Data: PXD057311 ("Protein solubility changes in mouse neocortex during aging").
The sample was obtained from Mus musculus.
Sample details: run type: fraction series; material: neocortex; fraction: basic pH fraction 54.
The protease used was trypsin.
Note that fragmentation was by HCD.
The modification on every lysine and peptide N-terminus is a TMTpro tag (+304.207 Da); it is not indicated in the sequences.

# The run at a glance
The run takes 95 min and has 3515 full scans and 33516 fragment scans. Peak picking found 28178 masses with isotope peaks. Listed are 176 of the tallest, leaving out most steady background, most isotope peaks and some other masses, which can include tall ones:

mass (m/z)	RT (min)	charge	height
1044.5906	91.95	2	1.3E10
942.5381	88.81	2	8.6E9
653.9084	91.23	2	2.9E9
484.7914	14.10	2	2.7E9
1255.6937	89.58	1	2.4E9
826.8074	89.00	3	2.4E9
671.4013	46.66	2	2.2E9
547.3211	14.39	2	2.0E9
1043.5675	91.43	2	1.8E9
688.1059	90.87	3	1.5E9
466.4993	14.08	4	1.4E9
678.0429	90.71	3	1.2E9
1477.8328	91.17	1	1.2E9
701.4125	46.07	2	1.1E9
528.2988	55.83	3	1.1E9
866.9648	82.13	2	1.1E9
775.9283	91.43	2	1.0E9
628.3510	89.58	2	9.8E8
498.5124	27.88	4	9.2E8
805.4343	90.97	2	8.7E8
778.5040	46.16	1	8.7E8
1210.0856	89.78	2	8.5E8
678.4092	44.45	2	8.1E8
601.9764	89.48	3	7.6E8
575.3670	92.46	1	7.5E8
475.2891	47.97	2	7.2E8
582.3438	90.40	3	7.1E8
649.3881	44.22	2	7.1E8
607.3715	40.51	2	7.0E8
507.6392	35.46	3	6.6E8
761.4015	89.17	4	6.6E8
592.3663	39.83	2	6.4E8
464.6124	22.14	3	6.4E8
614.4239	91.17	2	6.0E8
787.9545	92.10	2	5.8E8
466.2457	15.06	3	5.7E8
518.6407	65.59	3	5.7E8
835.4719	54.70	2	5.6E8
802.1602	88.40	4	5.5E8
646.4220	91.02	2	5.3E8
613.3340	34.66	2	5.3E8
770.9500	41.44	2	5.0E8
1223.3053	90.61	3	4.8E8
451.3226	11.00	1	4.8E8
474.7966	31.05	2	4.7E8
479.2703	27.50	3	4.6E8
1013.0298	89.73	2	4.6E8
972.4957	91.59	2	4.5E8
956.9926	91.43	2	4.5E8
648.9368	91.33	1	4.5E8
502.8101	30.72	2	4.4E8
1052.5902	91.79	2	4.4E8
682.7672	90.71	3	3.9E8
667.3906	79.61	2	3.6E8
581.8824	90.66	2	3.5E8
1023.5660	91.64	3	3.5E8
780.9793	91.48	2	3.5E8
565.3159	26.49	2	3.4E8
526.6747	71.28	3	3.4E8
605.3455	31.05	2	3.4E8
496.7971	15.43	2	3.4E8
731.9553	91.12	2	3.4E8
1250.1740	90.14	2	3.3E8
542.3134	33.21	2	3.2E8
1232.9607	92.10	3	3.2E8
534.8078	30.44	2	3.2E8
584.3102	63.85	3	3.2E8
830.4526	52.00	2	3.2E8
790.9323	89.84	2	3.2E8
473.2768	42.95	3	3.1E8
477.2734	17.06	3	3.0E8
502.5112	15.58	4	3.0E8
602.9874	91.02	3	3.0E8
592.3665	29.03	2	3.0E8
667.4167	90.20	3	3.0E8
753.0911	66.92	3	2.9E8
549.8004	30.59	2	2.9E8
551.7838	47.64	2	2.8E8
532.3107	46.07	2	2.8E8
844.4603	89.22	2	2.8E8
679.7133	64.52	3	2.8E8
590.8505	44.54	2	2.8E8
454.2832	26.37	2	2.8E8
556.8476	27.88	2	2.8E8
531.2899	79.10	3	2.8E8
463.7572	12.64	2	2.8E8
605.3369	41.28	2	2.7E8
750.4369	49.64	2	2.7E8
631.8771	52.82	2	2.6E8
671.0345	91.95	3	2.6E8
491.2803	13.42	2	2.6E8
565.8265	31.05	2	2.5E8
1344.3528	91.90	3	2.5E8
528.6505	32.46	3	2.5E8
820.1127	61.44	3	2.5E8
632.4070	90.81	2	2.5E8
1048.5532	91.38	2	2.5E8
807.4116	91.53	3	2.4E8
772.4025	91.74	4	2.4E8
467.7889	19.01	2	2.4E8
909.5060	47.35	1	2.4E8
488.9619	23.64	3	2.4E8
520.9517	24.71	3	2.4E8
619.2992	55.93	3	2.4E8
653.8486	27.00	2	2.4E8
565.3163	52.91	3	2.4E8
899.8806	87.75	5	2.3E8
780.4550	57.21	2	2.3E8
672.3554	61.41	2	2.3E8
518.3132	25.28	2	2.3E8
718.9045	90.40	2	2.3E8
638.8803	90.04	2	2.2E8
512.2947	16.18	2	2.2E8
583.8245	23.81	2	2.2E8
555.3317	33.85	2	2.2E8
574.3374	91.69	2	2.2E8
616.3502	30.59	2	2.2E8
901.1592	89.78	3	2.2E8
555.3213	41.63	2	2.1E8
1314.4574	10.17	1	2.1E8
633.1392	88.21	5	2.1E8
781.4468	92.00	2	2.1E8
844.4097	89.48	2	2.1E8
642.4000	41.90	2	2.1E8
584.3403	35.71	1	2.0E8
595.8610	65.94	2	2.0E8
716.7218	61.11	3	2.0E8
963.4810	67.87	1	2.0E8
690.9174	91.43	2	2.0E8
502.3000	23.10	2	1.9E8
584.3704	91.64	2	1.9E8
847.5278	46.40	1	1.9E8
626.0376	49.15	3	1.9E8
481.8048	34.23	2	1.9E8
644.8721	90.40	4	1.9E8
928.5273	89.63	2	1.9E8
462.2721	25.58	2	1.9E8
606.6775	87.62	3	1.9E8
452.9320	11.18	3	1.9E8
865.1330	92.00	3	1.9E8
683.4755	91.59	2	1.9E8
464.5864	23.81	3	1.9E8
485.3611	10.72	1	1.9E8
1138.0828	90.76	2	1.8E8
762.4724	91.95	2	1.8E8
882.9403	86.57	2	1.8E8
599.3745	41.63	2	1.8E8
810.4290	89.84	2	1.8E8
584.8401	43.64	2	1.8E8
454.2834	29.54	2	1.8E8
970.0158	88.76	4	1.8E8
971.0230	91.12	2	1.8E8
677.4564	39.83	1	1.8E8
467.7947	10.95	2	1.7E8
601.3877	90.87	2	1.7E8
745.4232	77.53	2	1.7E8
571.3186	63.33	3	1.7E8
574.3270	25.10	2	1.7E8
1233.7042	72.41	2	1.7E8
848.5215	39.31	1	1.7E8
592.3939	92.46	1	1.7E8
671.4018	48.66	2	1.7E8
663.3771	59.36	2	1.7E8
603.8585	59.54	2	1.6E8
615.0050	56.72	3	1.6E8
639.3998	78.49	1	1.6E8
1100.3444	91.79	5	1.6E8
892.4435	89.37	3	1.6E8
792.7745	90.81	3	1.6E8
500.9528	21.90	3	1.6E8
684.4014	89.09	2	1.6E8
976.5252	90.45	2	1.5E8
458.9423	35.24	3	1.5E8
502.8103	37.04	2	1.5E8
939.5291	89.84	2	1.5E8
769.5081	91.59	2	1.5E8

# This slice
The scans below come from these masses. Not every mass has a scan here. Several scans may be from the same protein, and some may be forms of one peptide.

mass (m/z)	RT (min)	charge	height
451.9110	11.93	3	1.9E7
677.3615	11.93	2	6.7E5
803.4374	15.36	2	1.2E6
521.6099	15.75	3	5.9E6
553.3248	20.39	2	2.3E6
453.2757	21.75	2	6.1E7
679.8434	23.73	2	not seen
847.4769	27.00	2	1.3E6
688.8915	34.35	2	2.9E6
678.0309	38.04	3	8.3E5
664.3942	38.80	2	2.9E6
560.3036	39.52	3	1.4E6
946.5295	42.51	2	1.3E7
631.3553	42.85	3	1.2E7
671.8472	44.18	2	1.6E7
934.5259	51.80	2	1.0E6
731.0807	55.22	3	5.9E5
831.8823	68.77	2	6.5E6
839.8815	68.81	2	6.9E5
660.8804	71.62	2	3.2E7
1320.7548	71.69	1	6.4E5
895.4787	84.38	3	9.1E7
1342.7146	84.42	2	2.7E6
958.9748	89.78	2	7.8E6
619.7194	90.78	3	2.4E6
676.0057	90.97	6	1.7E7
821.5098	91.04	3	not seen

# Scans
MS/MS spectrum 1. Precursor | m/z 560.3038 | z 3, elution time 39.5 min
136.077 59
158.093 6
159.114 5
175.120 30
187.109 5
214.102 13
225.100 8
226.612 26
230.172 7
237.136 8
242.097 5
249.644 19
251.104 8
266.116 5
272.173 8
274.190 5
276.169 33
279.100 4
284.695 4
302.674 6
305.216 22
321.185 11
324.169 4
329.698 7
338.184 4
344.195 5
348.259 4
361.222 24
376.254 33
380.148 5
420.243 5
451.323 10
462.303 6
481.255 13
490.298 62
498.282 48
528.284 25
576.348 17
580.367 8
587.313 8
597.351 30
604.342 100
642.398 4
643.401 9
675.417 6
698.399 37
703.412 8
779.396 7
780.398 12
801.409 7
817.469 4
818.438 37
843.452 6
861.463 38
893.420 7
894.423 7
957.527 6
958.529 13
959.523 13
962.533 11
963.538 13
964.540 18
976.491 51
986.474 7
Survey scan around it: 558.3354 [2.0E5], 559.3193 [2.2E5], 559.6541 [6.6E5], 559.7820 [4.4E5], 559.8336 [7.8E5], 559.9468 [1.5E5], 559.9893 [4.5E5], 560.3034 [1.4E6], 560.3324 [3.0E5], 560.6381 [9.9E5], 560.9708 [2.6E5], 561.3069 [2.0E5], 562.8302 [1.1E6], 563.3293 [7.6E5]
Matched peaks: 175.120: y1 +R | 274.190: y2 +V | 361.222: y3 +S | 498.282: y4 +H | 249.644: y4^2 | 597.351: y5 +V | 698.399: y6 +T | 861.463: y7 +Y | 976.491: y8 +D | 376.254: b1 +A | 490.298: b2 +N | 604.342: b3 +N | 703.412: b4 +V | 818.438: b5 +D | 158.093: y1-NH3 | 344.195: y3-NH3 | 481.255: y4-NH3 | 843.452: y7-H2O | 587.313: b3-NH3 | 801.409: b5-NH3 | 348.259: a1 | 462.303: a2 | 576.348: a3 | 675.417: a4 | 159.114: SV-CO internal | 187.109: SV internal | 225.100: HS internal | 237.136: VH internal | 251.104: DY-CO internal | 279.100: DY internal | 324.169: VHS internal | 338.184: TVH internal | 380.148: DYT internal | 136.077: Y immonium | 305.216: whole tag
Candidate sequences:
#1 ANNVDYTVHSVR	confident

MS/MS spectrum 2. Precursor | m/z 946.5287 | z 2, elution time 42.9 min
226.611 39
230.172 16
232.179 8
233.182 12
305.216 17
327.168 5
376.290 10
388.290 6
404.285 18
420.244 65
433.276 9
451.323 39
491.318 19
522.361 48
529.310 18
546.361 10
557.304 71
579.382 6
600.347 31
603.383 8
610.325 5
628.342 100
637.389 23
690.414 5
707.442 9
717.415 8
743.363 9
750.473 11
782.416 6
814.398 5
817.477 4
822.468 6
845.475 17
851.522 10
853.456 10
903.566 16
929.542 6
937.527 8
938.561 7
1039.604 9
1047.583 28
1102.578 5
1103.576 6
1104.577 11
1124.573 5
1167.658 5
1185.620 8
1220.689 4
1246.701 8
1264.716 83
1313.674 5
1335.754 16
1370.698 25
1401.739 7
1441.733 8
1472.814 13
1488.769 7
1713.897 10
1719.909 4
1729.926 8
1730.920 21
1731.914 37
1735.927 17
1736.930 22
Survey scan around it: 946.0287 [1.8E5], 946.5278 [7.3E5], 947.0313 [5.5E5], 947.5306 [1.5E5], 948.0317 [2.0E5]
Matched peaks: 451.323: y1 +K | 522.361: y2 +A | 637.389: y3 +D | 750.473: y4 +L | 851.522: y5 +T | 938.561: y6 +S | 1039.604: y7 +T | 1167.658: y9 +GA | 1264.716: y10 +P | 1335.754: y11 +A | 1472.814: y12 +H | 420.244: b1 +D | 557.304: b2 +H | 628.342: b3 +A | 782.416: b5 +PG | 853.456: b6 +A | 1370.698: b11 | 1441.733: b12 +A | 1246.701: y10-H2O | 1124.573: b9-H2O | 529.310: a2 | 600.347: a3 | 937.527: p-H2O^2 | 327.168: PGAT internal | 305.216: whole tag
Candidate sequences:
#1 DHAPGATSTLDAK	confident
Another precursor seems to contribute: VSPEQPQDQQK/2 at m/z 946.53, with 491.318: b2 | 579.382: y2 | 707.442: y3 | 717.415: b4 | 822.468: y4 | 845.475: b5 | 1047.583: y6 | 1185.620: b8 | 1313.674: b9 | 1401.739: y9 | 1488.769: y10

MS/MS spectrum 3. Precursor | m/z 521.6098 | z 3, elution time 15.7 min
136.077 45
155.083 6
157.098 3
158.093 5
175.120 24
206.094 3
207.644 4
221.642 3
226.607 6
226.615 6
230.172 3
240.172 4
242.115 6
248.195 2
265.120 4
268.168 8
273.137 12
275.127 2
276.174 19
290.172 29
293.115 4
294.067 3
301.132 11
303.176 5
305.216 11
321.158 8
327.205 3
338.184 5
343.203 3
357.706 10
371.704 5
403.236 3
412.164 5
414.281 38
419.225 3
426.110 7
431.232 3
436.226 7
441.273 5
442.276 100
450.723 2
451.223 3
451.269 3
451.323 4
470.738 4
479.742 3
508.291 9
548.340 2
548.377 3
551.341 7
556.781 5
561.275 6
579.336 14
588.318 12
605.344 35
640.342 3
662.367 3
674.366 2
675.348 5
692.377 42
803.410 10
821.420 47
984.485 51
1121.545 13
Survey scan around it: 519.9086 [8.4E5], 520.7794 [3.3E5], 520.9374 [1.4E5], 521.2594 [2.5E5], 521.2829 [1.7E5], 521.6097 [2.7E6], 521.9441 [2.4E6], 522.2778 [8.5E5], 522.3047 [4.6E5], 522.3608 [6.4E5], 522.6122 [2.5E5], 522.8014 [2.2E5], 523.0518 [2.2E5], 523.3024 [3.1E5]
Matched peaks: 175.120: y1 +R | 338.184: y2 +Y | 451.269: y3 +I | 508.291: y4 +G | 605.344: y5 +P | 303.176: y5^2 | 692.377: y6 +S | 821.420: y7 +E | 984.485: y8 +Y | 1121.545: y9 +H | 561.275: y9^2 | 442.276: b1 +H | 221.642: b1^2 | 579.336: b2 +H | 290.172: b2^2 | 371.704: b3^2 +Y | 436.226: b4^2 +E | 479.742: b5^2 +S | 556.781: b7^2 +PG | 158.093: y1-NH3 | 321.158: y2-NH3 | 588.318: y5-NH3 | 674.366: y6-H2O | 675.348: y6-NH3 | 803.410: y7-H2O | 470.738: b5-H2O^2 | 414.281: a1 | 551.341: a2 | 155.083: PG internal | 242.115: SPG internal | 265.120: YE-CO internal | 268.168: PGI internal | 273.137: HY-CO internal | 293.115: YE internal | 301.132: HY internal | 431.232: PGIY internal | 136.077: Y immonium | 305.216: whole tag
Candidate sequences:
#1 HHYESPGIYR	confident

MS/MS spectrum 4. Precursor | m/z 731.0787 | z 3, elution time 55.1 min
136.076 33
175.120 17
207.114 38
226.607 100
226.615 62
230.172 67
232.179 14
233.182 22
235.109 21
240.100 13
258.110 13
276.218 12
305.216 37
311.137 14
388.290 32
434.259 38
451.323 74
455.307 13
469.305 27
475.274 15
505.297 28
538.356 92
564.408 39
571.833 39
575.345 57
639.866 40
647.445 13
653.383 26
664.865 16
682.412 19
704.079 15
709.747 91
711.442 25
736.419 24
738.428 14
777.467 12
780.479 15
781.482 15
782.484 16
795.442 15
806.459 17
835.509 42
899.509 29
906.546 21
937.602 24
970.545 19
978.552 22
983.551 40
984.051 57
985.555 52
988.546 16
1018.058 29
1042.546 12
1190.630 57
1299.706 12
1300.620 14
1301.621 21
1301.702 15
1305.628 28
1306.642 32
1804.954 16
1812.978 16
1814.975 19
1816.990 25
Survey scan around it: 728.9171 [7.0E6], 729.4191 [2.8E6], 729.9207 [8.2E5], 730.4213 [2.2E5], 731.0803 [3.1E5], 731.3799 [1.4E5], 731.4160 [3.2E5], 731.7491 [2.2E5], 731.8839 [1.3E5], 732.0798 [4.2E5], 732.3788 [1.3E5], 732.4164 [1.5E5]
Matched peaks: 451.323: y1 +K | 538.356: y2 +S | 653.383: y3 +D | 1042.546: y6 +ELM(ox) | 434.259: b1 +E | 505.297: b2 +A | 937.602: b3 +K | 469.305: b3^2 | 575.345: b5^2 +PD | 639.866: b6^2 +E | 736.419: y4-CH4SO | 978.552: y6-CH4SO | 1190.630: y8-CH4SO | 709.747: p-CH4SO^3 | 305.216: whole tag
Candidate sequences:
#1 EAKPDELM(ox)DSK	confident

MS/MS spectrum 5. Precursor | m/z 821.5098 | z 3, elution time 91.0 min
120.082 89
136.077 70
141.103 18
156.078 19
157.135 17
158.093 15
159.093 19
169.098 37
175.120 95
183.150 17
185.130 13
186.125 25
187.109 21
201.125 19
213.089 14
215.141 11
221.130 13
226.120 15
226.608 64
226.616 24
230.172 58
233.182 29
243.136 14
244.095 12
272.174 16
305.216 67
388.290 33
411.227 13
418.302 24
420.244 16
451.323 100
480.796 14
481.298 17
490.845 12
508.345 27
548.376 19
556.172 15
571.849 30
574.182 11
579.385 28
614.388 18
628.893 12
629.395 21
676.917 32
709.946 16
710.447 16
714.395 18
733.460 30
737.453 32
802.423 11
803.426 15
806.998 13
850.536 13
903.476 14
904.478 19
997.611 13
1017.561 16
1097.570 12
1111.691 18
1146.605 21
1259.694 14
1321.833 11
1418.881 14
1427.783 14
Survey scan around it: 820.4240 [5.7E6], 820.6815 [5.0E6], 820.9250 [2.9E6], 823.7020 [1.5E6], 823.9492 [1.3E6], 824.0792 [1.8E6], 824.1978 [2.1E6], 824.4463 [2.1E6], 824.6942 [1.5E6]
Matched peaks: 451.323: y1 +K | 508.345: y2 +G | 737.453: y4 +TQ | 850.536: y5 +L | 997.611: y6 +F | 571.849: b4^2 | 676.917: b6^2 +PI | 733.460: b7^2 +L | 806.998: b8^2 +F | 120.082: F immonium | 136.077: Y immonium | 305.216: whole tag
Candidate sequences:
#1 QNKYPILFLTQGK	confident

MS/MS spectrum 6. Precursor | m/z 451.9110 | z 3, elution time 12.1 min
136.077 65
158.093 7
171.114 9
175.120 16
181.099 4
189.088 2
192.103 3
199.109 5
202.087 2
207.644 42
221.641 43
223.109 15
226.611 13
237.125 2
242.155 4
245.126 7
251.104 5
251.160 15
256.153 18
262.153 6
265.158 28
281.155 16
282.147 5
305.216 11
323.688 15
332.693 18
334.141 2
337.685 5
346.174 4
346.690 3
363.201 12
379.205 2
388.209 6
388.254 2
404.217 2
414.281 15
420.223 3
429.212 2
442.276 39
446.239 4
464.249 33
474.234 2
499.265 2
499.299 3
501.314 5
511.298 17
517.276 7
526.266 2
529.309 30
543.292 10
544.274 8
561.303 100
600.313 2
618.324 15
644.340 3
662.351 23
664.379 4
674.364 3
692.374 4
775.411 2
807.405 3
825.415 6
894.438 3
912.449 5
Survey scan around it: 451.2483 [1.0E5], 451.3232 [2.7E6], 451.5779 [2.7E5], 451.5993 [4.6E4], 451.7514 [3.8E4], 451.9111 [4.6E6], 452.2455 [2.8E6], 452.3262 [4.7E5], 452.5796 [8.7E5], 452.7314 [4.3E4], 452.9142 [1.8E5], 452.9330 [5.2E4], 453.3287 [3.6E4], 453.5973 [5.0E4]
Matched peaks: 175.120: y1 +R | 262.153: y2 +S | 363.201: y3 +T | 464.249: y4 +T | 561.303: y5 +P | 281.155: y5^2 | 662.351: y6 +T | 825.415: y7 +Y | 912.449: y8 +S | 442.276: b1 +H | 221.641: b1^2 | 529.309: b2 +S | 265.158: b2^2 | 692.374: b3 +Y | 346.690: b3^2 | 158.093: y1-NH3 | 245.126: y2-NH3 | 346.174: y3-NH3 | 543.292: y5-H2O | 544.274: y5-NH3 | 644.340: y6-H2O | 807.405: y7-H2O | 894.438: y8-H2O | 511.298: b2-H2O | 256.153: b2-H2O^2 | 674.364: b3-H2O | 337.685: b3-H2O^2 | 775.411: b4-H2O | 388.209: b4-H2O^2 | 414.281: a1 | 501.314: a2 | 664.379: a3 | 446.239: p-NH3^3 | 171.114: TP-CO internal | 181.099: TP-H2O internal | 189.088: TS internal | 199.109: TP internal | 223.109: SY-CO internal | 251.104: SY internal | 136.077: Y immonium | 305.216: whole tag
Candidate sequences:
#1 HSYTPTTSR	confident

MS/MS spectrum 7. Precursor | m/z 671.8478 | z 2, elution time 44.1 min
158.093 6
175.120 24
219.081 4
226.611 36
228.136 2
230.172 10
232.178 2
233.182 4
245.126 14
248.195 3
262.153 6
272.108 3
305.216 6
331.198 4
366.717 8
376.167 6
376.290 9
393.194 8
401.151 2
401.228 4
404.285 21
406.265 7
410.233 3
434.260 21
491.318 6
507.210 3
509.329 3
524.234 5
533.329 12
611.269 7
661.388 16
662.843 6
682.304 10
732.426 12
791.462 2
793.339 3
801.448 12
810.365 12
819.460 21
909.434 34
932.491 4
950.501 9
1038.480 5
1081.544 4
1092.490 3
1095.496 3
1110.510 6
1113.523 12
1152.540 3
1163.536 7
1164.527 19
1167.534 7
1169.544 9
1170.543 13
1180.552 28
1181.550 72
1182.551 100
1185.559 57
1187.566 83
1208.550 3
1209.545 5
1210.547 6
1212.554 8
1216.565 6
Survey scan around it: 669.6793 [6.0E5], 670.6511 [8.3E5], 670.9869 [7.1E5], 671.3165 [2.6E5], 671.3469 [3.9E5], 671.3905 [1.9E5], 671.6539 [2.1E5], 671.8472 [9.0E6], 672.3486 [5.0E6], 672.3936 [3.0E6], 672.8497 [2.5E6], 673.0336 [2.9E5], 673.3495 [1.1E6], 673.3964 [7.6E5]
Matched peaks: 175.120: y1 +R | 262.153: y2 +S | 393.194: y3 +M | 524.234: y4 +M | 611.269: y5 +S | 682.304: y6 +A | 810.365: y7 +Q | 909.434: y8 +V | 434.260: b1 +E | 533.329: b2 +V | 661.388: b3 +Q | 732.426: b4 +A | 819.460: b5 +S | 950.501: b6 +M | 1081.544: b7 +M | 158.093: y1-NH3 | 245.126: y2-NH3 | 376.167: y3-NH3 | 507.210: y4-NH3 | 793.339: y7-NH3 | 801.448: b5-H2O | 932.491: b6-H2O | 406.265: a1 | 791.462: a5 | 662.843: p-H2O^2 | 305.216: whole tag
Candidate sequences:
#1 EVQASMMSR	confident

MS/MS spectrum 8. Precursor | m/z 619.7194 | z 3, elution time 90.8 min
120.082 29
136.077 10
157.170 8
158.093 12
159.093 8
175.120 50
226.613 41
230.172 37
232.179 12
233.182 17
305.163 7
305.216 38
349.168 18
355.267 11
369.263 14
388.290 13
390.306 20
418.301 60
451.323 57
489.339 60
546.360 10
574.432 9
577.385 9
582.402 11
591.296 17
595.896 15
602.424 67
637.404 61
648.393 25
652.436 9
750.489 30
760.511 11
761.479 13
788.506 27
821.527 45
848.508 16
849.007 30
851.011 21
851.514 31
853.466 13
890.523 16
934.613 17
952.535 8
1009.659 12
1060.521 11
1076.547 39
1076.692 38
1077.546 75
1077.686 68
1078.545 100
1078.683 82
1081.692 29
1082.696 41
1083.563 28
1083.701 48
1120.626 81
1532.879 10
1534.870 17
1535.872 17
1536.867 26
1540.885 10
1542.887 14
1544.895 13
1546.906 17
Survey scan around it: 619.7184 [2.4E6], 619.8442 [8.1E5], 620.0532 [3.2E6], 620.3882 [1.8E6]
Matched peaks: 175.120: y1 +R | 853.466: y7 | 952.535: y8 +V | 1120.626: y10 +PA | 369.263: b1^2 +K | 546.360: b5^2 | 595.896: b6^2 +V | 652.436: b7^2 +L | 158.093: y1-NH3 | 305.163: y2-NH3 | 120.082: F immonium | 305.216: whole tag
Candidate sequences:
#1 KPAVSVLTMFR	fairly confident

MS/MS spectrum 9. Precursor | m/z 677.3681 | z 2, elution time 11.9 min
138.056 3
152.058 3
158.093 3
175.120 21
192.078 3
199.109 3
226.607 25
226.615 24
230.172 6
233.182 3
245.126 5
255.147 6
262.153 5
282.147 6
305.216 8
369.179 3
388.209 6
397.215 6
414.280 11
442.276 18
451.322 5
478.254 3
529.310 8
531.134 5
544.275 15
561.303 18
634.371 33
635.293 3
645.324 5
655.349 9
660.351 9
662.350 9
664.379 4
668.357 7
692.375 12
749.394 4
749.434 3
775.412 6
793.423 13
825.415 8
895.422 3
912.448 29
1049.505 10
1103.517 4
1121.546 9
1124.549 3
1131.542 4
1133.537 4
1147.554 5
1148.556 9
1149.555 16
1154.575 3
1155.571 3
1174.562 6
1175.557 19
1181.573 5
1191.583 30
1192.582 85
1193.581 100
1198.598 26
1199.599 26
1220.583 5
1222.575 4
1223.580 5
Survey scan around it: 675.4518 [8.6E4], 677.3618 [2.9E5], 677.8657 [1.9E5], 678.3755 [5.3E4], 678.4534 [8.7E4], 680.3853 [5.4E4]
The same neutral mass as scan 6, in a different charge state and at about the same time. Recurring here: that scan's b2, b3, y1, y2, y5, y6, y7 and y8.
Matched peaks: 175.120: y1 +R | 262.153: y2 +S | 561.303: y5 +PTT | 662.350: y6 +T | 825.415: y7 +Y | 912.448: y8 +S | 442.276: b1 +H | 529.310: b2 +S | 692.375: b3 +Y | 793.423: b4 +T | 397.215: b4^2 | 158.093: y1-NH3 | 245.126: y2-NH3 | 544.275: y5-NH3 | 645.324: y6-NH3 | 895.422: y8-NH3 | 775.412: b4-H2O | 388.209: b4-H2O^2 | 414.280: a1 | 664.379: a3 | 668.357: p-H2O^2 | 305.216: whole tag
Candidate sequences:
#1 HSYTPTTSR	fairly confident

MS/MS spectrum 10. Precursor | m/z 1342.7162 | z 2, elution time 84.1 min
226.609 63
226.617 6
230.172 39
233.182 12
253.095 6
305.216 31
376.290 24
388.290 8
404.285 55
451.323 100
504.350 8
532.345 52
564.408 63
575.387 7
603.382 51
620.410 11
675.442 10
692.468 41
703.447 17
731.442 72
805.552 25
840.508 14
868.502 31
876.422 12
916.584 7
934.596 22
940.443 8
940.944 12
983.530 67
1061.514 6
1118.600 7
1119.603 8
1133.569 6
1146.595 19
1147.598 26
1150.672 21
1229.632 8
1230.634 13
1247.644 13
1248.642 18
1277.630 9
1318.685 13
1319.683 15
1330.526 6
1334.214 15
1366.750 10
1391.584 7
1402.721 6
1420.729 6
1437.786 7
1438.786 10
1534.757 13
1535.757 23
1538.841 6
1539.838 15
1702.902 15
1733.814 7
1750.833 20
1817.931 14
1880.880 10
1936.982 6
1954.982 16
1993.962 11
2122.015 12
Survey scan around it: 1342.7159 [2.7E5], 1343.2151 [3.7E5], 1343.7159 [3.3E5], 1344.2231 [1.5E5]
Matched peaks: 451.323: y1 +K | 564.408: y2 +L | 692.468: y3 +Q | 805.552: y4 +L | 934.596: y5 +E | 1150.672: y7 +TD | 1366.750: y9 +TD | 1437.786: y10 +A | 1538.841: y11 +T | 404.285: b1 +V | 532.345: b2 +Q | 603.382: b3 +A | 731.442: b4 +Q | 868.502: b5 +H | 983.530: b6 +D | 1146.595: b7 +Y | 1247.644: b8 +T | 1318.685: b9 +A | 1534.757: b11 +TD | 1750.833: b13 +TD | 940.443: b14^2 +E | 675.442: y3-NH3 | 916.584: y5-H2O | 1229.632: b8-H2O | 1733.814: b13-NH3 | 376.290: a1 | 504.350: a2 | 575.387: a3 | 703.447: a4 | 840.508: a5 | 1118.600: a7 | 253.095: HD internal | 305.216: whole tag | 940.944: b14^2+i | 1119.603: a7+i | 1147.598: b7+i | 1248.642: b8+i | 1319.683: b9+i | 1438.786: y10+i | 1535.757: b11+i
Candidate sequences:
#1 VQAQHDYTATDTDELQLK	confident

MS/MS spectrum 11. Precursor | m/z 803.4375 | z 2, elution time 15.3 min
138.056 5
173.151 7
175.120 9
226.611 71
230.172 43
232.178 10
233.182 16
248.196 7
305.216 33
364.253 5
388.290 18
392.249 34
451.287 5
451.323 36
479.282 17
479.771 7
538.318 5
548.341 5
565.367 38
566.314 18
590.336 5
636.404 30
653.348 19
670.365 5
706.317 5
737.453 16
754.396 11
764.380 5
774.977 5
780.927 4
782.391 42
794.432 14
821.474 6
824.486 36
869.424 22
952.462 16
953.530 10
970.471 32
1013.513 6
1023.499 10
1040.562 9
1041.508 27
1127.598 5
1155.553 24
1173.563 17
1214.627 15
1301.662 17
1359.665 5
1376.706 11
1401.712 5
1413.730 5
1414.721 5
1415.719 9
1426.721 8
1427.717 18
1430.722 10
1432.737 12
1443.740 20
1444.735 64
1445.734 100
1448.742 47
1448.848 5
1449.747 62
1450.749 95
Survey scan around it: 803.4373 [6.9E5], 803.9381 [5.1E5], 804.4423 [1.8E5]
Matched peaks: 451.323: y1 +K | 565.367: y2 +N | 636.404: y3 +A | 737.453: y4 +T | 824.486: y5 +S | 953.530: y6 +E | 1040.562: y7 +S | 1127.598: y8 +S | 1214.627: y9 +S | 392.249: b1 +S | 479.282: b2 +S | 566.314: b3 +S | 653.348: b4 +S | 782.391: b5 +E | 869.424: b6 +S | 970.471: b7 +T | 1041.508: b8 +A | 1155.553: b9 +N | 548.341: y2-NH3 | 764.380: b5-H2O | 952.462: b7-H2O | 1023.499: b8-H2O | 364.253: a1 | 451.287: a2 | 538.318: a3 | 754.396: a5 | 1013.513: a8 | 794.432: p-H2O^2 | 305.216: whole tag
Candidate sequences:
#1 SSSSESTANK	confident

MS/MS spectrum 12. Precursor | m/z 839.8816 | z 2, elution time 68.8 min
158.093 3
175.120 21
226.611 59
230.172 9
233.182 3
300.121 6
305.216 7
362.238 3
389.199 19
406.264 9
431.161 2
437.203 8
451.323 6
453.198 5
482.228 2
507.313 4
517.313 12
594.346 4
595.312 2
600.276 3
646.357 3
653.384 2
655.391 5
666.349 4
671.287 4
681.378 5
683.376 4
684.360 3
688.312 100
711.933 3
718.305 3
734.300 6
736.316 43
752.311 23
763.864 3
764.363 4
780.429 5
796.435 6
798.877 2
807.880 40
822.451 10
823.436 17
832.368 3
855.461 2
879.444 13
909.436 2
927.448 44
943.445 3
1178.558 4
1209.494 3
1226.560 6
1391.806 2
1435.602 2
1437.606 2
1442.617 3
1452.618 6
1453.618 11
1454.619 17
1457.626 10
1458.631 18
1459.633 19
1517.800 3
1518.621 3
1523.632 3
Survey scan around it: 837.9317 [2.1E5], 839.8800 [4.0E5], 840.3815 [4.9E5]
Matched peaks: 175.120: y1 +R | 453.198: y3 +M(ox)M | 752.311: y6 +PSD | 406.264: b1 +T | 507.313: b2 +T | 594.346: b3 +S | 681.378: b4 +S | 927.448: b6 +MD | 1226.560: b9 +PSD | 158.093: y1-NH3 | 389.199: y3-CH4SO | 688.312: y6-CH4SO | 734.300: y6-H2O | 1209.494: y11-CH4SO | 909.436: b6-H2O | 653.384: a4 | 807.880: p-CH4SO^2 | 305.216: whole tag
Candidate sequences:
#1 TTSSMDPSDM(ox)MR	tentative
#2 TTSSMDPSDMM(ox)R	tentative
Too few site-determining ions to place the modification firmly.

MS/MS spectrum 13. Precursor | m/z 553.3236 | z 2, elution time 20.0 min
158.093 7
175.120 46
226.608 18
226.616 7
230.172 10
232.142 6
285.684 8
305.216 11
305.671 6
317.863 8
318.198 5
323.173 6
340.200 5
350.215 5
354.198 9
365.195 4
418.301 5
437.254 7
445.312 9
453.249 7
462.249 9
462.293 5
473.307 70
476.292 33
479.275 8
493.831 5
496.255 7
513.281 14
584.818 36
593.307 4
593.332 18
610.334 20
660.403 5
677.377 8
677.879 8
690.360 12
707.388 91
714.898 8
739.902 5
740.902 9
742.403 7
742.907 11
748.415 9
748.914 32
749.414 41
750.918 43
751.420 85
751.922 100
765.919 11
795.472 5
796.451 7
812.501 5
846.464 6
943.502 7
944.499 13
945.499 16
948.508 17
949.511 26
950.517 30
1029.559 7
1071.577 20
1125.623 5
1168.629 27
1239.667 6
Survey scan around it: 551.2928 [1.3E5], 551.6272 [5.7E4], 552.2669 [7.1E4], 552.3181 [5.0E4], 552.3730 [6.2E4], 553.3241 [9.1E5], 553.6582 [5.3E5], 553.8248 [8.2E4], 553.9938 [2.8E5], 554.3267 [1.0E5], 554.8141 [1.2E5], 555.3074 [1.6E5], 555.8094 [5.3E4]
Matched peaks: 175.120: y1 +R | 418.301: b1 +L | 660.403: b3 +QN | 158.093: y1-NH3 | 305.216: whole tag
Candidate sequences:
#1 LQNAAER	fairly confident

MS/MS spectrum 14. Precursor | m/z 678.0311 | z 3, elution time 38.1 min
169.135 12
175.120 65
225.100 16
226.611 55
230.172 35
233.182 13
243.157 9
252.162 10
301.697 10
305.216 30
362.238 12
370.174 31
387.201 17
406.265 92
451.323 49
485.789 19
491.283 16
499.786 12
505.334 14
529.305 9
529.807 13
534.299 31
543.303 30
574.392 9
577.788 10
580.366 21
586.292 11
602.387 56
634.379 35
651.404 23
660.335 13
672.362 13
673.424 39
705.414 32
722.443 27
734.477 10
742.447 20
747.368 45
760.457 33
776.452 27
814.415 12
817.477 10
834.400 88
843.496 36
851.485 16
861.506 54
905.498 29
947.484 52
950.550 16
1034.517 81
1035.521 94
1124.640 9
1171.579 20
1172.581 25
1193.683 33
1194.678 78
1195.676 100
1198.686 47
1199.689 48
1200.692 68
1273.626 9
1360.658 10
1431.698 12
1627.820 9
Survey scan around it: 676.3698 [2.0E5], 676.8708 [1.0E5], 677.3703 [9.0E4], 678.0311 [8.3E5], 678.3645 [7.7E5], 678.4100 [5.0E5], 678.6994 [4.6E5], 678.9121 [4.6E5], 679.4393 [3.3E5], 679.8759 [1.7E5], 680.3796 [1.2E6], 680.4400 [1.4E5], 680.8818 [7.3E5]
Matched peaks: 175.120: y1 +R | 387.201: y3 +PD | 660.335: y6 +ATT | 747.368: y7 +S | 834.400: y8 +S | 947.484: y9 +I | 1034.517: y10 +S | 1171.579: y11 +H | 586.292: y11^2 | 406.265: b1 +T | 602.387: b3 +PV | 673.424: b4 +A | 760.457: b5 +S | 861.506: b6 +T | 499.786: b7^2 +H | 543.303: b8^2 +S | 1198.686: b9 +I | 370.174: y3-NH3 | 742.447: b5-H2O | 843.496: b6-H2O | 534.299: b8-H2O^2 | 574.392: a3 | 225.100: HS internal | 305.216: whole tag | 1035.521: y10+i | 1172.581: y11+i | 1199.689: b9+i | 1200.692: b9+2i
Candidate sequences:
#1 TPVASTHSISSATTPDR	confident

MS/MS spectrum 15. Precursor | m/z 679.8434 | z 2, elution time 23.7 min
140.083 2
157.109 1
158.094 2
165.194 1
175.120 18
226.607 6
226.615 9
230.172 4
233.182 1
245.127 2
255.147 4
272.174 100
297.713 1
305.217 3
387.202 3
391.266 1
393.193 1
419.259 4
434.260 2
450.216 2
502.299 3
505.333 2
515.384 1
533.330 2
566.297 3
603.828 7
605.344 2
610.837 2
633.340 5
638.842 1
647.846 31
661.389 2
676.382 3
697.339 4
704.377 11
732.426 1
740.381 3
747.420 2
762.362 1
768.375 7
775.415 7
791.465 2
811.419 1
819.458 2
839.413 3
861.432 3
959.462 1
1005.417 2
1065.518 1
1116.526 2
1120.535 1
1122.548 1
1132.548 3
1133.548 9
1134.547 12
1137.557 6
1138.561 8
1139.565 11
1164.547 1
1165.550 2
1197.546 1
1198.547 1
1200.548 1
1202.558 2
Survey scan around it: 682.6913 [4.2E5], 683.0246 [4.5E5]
Compared with scan 7, this peptide measures about 15.99 Da heavier. The peaks in common include scan 7's b1, b2, b3, b4, b5, y1 and y3.
Matched peaks: 175.120: y1 +R | 393.193: y3 +MS | 434.260: b1 +E | 533.330: b2 +V | 661.389: b3 +Q | 732.426: b4 +A | 819.458: b5 +S | 157.109: y1-H2O | 158.094: y1-NH3 | 245.127: y2-NH3 | 762.362: y7-CH4SO | 861.432: y8-CH4SO | 505.333: a2 | 791.465: a5 | 647.846: p-CH4SO^2 | 305.217: whole tag
Candidate sequences:
#1 EVQASM(ox)MSR	fairly confident

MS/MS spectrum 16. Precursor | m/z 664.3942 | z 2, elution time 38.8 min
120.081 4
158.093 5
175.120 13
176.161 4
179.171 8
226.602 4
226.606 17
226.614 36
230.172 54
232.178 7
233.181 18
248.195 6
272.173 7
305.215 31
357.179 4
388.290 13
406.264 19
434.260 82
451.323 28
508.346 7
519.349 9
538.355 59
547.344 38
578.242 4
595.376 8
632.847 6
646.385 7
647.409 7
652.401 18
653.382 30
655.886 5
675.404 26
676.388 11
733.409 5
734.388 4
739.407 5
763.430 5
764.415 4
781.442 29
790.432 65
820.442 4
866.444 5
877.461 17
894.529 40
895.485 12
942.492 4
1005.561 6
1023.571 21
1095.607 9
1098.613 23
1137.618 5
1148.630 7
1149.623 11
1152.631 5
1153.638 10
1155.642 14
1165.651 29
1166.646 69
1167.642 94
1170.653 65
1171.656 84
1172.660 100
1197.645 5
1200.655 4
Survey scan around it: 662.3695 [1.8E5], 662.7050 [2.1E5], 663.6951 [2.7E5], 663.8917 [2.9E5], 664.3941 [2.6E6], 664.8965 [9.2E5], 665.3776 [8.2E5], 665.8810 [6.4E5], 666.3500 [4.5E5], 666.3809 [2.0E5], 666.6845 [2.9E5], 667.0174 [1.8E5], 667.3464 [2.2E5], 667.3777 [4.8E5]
Matched peaks: 451.323: y1 +K | 508.346: y2 +G | 595.376: y3 +S | 652.401: y4 +G | 781.442: y5 +E | 894.529: y6 +L | 434.260: b1 +E | 547.344: b2 +L | 676.388: b3 +E | 733.409: b4 +G | 820.442: b5 +S | 877.461: b6 +G | 763.430: y5-H2O | 764.415: y5-NH3 | 406.264: a1 | 519.349: a2 | 655.886: p-NH3^2 | 305.215: whole tag
Candidate sequences:
#1 ELEGSGK	confident

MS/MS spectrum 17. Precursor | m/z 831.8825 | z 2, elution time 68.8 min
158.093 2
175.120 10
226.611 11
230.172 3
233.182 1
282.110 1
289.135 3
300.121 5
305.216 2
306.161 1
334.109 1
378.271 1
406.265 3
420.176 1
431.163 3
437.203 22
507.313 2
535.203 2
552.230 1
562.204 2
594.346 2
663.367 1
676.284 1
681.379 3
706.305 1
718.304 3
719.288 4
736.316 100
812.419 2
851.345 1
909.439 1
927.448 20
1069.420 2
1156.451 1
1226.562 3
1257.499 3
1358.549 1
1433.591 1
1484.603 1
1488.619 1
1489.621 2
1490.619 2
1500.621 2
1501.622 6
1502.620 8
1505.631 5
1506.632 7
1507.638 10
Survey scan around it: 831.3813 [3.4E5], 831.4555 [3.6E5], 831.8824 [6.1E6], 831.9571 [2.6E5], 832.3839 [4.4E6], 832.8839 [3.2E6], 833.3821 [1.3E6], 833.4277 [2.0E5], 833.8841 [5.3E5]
Matched peaks: 175.120: y1 +R | 306.161: y2 +M | 437.203: y3 +M | 552.230: y4 +D | 736.316: y6 +PS | 851.345: y7 +D | 1069.420: y9 +SM | 1156.451: y10 +S | 1257.499: y11 +T | 406.265: b1 +T | 507.313: b2 +T | 594.346: b3 +S | 681.379: b4 +S | 812.419: b5 +M | 927.448: b6 +D | 1226.562: b9 +PSD | 158.093: y1-NH3 | 289.135: y2-NH3 | 420.176: y3-NH3 | 718.304: y6-H2O | 719.288: y6-NH3 | 663.367: b4-H2O | 909.439: b6-H2O | 378.271: a1 | 282.110: DPS-H2O internal | 300.121: DPS internal | 334.109: SMD internal | 431.163: SMDP internal | 562.204: PSDMM internal | 305.216: whole tag
Candidate sequences:
#1 TTSSMDPSDMMR	confident

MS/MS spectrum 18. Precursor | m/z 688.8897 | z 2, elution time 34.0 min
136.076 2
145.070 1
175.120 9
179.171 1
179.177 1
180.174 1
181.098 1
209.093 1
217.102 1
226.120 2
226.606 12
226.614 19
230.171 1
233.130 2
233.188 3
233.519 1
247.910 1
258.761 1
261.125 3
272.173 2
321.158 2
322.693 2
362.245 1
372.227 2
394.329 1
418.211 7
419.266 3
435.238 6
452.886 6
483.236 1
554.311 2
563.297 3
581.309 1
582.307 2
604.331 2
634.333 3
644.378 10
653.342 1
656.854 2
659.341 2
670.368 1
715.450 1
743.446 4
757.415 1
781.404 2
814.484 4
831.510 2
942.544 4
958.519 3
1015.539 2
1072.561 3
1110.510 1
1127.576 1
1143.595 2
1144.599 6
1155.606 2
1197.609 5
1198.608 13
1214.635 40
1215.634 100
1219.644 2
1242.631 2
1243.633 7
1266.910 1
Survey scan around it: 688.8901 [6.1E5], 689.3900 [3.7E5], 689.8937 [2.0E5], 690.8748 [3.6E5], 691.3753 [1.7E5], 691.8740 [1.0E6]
Matched peaks: 175.120: y1 +R | 435.238: y3 +PY | 563.297: y4 +Q | 634.333: y5 +A | 958.519: y8 +PQV | 1015.539: y9 +G | 362.245: b1 +G | 419.266: b2 +G | 644.378: b4 +PQ | 743.446: b5 +V | 814.484: b6 +A | 942.544: b7 +Q | 321.158: y2-NH3 | 418.211: y3-NH3 | 715.450: a5 | 136.076: Y immonium
Candidate sequences:
#1 GGPQVAQPYR	confident

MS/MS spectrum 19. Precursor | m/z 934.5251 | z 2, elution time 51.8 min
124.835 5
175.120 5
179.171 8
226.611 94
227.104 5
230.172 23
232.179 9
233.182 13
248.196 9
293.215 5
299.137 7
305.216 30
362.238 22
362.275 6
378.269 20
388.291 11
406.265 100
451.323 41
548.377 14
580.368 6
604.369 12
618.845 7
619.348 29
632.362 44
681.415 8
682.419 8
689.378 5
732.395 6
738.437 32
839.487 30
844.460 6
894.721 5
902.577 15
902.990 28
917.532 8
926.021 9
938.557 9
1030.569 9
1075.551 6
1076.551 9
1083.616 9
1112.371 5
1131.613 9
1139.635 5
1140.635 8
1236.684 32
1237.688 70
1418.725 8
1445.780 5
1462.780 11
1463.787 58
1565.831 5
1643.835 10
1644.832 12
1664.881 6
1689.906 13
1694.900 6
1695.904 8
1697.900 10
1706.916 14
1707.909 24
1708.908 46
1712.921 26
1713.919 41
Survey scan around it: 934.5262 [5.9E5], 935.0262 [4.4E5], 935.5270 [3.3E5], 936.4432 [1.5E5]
Matched peaks: 451.323: y1 +K | 580.368: y2 +E | 681.415: y3 +T | 738.437: y4 +G | 839.487: y5 +T | 938.557: y6 +V | 1139.635: y9 +GGS | 1236.684: y10 +P | 618.845: y10^2 | 1462.780: y12 +PE | 406.265: b1 +T | 632.362: b3 +PE | 378.269: a1 | 604.369: a3 | 299.137: PGGS internal | 305.216: whole tag
Candidate sequences:
#1 TPEPGGSVTGTEK	confident

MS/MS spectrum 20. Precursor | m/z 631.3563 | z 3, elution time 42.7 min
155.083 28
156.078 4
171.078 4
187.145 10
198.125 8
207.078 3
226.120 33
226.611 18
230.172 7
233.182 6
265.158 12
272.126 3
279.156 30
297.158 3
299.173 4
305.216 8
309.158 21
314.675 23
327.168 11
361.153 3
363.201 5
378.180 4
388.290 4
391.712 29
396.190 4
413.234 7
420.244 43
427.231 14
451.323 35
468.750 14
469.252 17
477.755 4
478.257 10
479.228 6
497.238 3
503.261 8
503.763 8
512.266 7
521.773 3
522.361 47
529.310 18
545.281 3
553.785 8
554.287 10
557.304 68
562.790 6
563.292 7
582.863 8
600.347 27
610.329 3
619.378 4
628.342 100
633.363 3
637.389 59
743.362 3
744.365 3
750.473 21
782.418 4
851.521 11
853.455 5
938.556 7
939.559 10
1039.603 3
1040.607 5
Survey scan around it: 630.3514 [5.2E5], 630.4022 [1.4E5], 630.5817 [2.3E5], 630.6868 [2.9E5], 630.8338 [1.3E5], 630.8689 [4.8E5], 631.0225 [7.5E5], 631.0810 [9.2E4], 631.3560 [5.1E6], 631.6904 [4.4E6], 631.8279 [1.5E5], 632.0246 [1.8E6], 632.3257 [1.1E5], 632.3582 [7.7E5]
The same neutral mass as scan 2, at another charge and at about the same time. Recurring here: that scan's b6, y1, y2, y3, y4, y5, y6 and y7.
Matched peaks: 451.323: y1 +K | 522.361: y2 +A | 637.389: y3 +D | 750.473: y4 +L | 851.521: y5 +T | 938.556: y6 +S | 1039.603: y7 +T | 420.244: b1 +D | 557.304: b2 +H | 279.156: b2^2 | 628.342: b3 +A | 314.675: b3^2 | 363.201: b4^2 +P | 782.418: b5 +G | 391.712: b5^2 | 853.455: b6 +A | 427.231: b6^2 | 477.755: b7^2 +T | 619.378: y3-H2O | 610.329: b3-H2O | 468.750: b7-H2O^2 | 512.266: b8-H2O^2 | 562.790: b9-H2O^2 | 529.310: a2 | 600.347: a3 | 155.083: PG internal | 226.120: APG internal | 297.158: APGA internal | 327.168: PGAT internal | 305.216: whole tag | 469.252: b7-H2O^2+i | 563.292: b9-H2O^2+i
Candidate sequences:
#1 DHAPGATSTLDAK	confident

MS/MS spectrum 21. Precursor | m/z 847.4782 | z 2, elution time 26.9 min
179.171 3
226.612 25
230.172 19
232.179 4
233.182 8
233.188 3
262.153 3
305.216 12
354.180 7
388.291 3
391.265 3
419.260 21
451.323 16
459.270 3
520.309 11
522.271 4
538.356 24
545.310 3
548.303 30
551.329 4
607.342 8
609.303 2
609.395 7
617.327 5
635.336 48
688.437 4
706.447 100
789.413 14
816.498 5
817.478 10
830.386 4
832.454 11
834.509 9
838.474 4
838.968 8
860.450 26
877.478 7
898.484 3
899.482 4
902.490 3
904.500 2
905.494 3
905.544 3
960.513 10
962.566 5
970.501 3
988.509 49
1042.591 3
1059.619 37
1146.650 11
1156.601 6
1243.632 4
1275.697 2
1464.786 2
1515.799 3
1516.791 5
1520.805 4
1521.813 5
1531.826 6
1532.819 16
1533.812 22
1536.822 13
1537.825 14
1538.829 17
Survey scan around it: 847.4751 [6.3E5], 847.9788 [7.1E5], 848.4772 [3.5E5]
Matched peaks: 451.323: y1 +K | 538.356: y2 +S | 609.395: y3 +A | 706.447: y4 +P | 834.509: y5 +Q | 905.544: y6 +A | 962.566: y7 +G | 1059.619: y8 +P | 1146.650: y9 +S | 1275.697: y10 +E | 419.260: b1 +N | 548.303: b2 +E | 635.336: b3 +S | 789.413: b5 +PG | 860.450: b6 +A | 988.509: b7 +Q | 1156.601: b9 +PA | 1243.632: b10 +S | 688.437: y4-H2O | 816.498: y5-H2O | 817.478: y5-NH3 | 1042.591: y8-NH3 | 617.327: b3-H2O | 970.501: b7-H2O | 391.265: a1 | 520.309: a2 | 607.342: a3 | 832.454: a6 | 960.513: a7 | 838.474: p-H2O^2 | 838.968: p-NH3^2 | 354.180: PGAQ internal | 522.271: PGAQPA internal | 305.216: whole tag
Candidate sequences:
#1 NESPGAQPASK	confident

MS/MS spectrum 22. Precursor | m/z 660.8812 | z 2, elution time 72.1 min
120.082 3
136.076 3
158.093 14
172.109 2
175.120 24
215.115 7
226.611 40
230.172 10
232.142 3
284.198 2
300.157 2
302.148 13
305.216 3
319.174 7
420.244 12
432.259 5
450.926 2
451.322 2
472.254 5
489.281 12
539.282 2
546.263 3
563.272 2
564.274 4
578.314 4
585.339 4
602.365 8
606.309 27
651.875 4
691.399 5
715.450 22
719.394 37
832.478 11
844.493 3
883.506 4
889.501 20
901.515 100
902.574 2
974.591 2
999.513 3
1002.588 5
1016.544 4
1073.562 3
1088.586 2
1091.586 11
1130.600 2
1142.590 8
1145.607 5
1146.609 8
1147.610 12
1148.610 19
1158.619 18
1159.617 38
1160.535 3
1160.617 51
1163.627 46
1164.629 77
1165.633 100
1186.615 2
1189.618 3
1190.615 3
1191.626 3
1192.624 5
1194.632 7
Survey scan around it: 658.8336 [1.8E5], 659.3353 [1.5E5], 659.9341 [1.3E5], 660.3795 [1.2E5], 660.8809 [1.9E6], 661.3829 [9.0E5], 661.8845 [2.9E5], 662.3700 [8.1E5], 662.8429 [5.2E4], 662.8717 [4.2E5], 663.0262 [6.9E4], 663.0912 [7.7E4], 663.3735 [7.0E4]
Matched peaks: 175.120: y1 +R | 232.142: y2 +G | 319.174: y3 +S | 432.259: y4 +L | 489.281: y5 +G | 602.365: y6 +I | 715.450: y7 +I | 844.493: y8 +E | 901.515: y9 +G | 420.244: b1 +D | 606.309: b3 +GE | 719.394: b4 +I | 832.478: b5 +I | 889.501: b6 +G | 1002.588: b7 +L | 158.093: y1-NH3 | 215.115: y2-NH3 | 302.148: y3-NH3 | 472.254: y5-NH3 | 585.339: y6-NH3 | 883.506: y9-H2O | 578.314: a3 | 691.399: a4 | 974.591: a7 | 651.875: p-H2O^2 | 284.198: IIG internal | 300.157: GEI internal | 305.216: whole tag
Candidate sequences:
#1 DGEIIGLSGR	confident

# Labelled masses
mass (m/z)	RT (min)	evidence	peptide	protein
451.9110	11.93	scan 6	HSYTPTTSR	Ablim1
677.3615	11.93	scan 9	HSYTPTTSR	Ablim1
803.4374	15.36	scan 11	SSSSESTANK	Sorcs2
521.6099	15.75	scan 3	HHYESPGIYR	Sorcs2
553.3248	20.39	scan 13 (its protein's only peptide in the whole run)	LQNAAER	Dync2h1 (rests on one peptide)
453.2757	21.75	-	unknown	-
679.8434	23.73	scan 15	EVQASM(ox)MSR	Ckap4
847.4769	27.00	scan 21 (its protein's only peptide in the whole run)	NESPGAQPASK	Rgs3 (rests on one peptide)
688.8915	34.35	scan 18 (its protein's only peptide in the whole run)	GGPQVAQPYR	Aoc1l3 (rests on one peptide)
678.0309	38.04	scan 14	TPVASTHSISSATTPDR	Mark3
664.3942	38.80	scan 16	ELEGSGK	Abcb1a
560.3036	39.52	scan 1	ANNVDYTVHSVR	Tpp2
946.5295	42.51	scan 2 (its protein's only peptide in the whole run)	DHAPGATSTLDAK	Gprin3 (rests on one peptide)
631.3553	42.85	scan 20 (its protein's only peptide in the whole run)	DHAPGATSTLDAK	Gprin3 (rests on one peptide)
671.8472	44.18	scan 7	EVQASMMSR	Ckap4
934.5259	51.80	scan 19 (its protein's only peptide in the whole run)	TPEPGGSVTGTEK	Fam210b (rests on one peptide)
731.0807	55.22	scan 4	EAKPDELM(ox)DSK	Vapa
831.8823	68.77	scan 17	TTSSMDPSDMMR	Mark3
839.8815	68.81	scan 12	TTSSMDPSDM(ox)MR (site uncertain)	Mark3
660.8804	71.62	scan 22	DGEIIGLSGR	Tpp2
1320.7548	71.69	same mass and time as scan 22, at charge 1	DGEIIGLSGR	Tpp2
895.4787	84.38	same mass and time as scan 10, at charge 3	VQAQHDYTATDTDELQLK	Bin1
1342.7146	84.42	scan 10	VQAQHDYTATDTDELQLK	Bin1
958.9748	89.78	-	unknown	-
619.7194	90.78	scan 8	KPAVSVLTMFR	Abcb1a
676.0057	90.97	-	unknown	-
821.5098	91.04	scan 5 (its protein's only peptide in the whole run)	QNKYPILFLTQGK	Gpcpd1 (rests on one peptide)

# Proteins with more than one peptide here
- Scans 1 and 22: 2 peptides of Tripeptidyl-peptidase 2 (Tpp2, Q64514). These scans cover residues 86-95 and 468-479 of its 1262 residues.
- Scans 3 and 11: 2 peptides of VPS10 domain-containing receptor SorCS2 (Sorcs2, Q9EPR5). These scans cover residues 715-724 and 840-849 of its 1159 residues.
- Scans 8 and 16: 2 peptides of ATP-dependent translocase ABCB1 (Abcb1a, P21447). These scans cover residues 30-40 and 885-891 of its 1276 residues.
- Scans 12, 14 and 17: 2 peptides of MAP/microtubule affinity-regulating kinase 3 (Mark3, Q03141). These scans cover residues 536-552 and 666-677 of its 753 residues.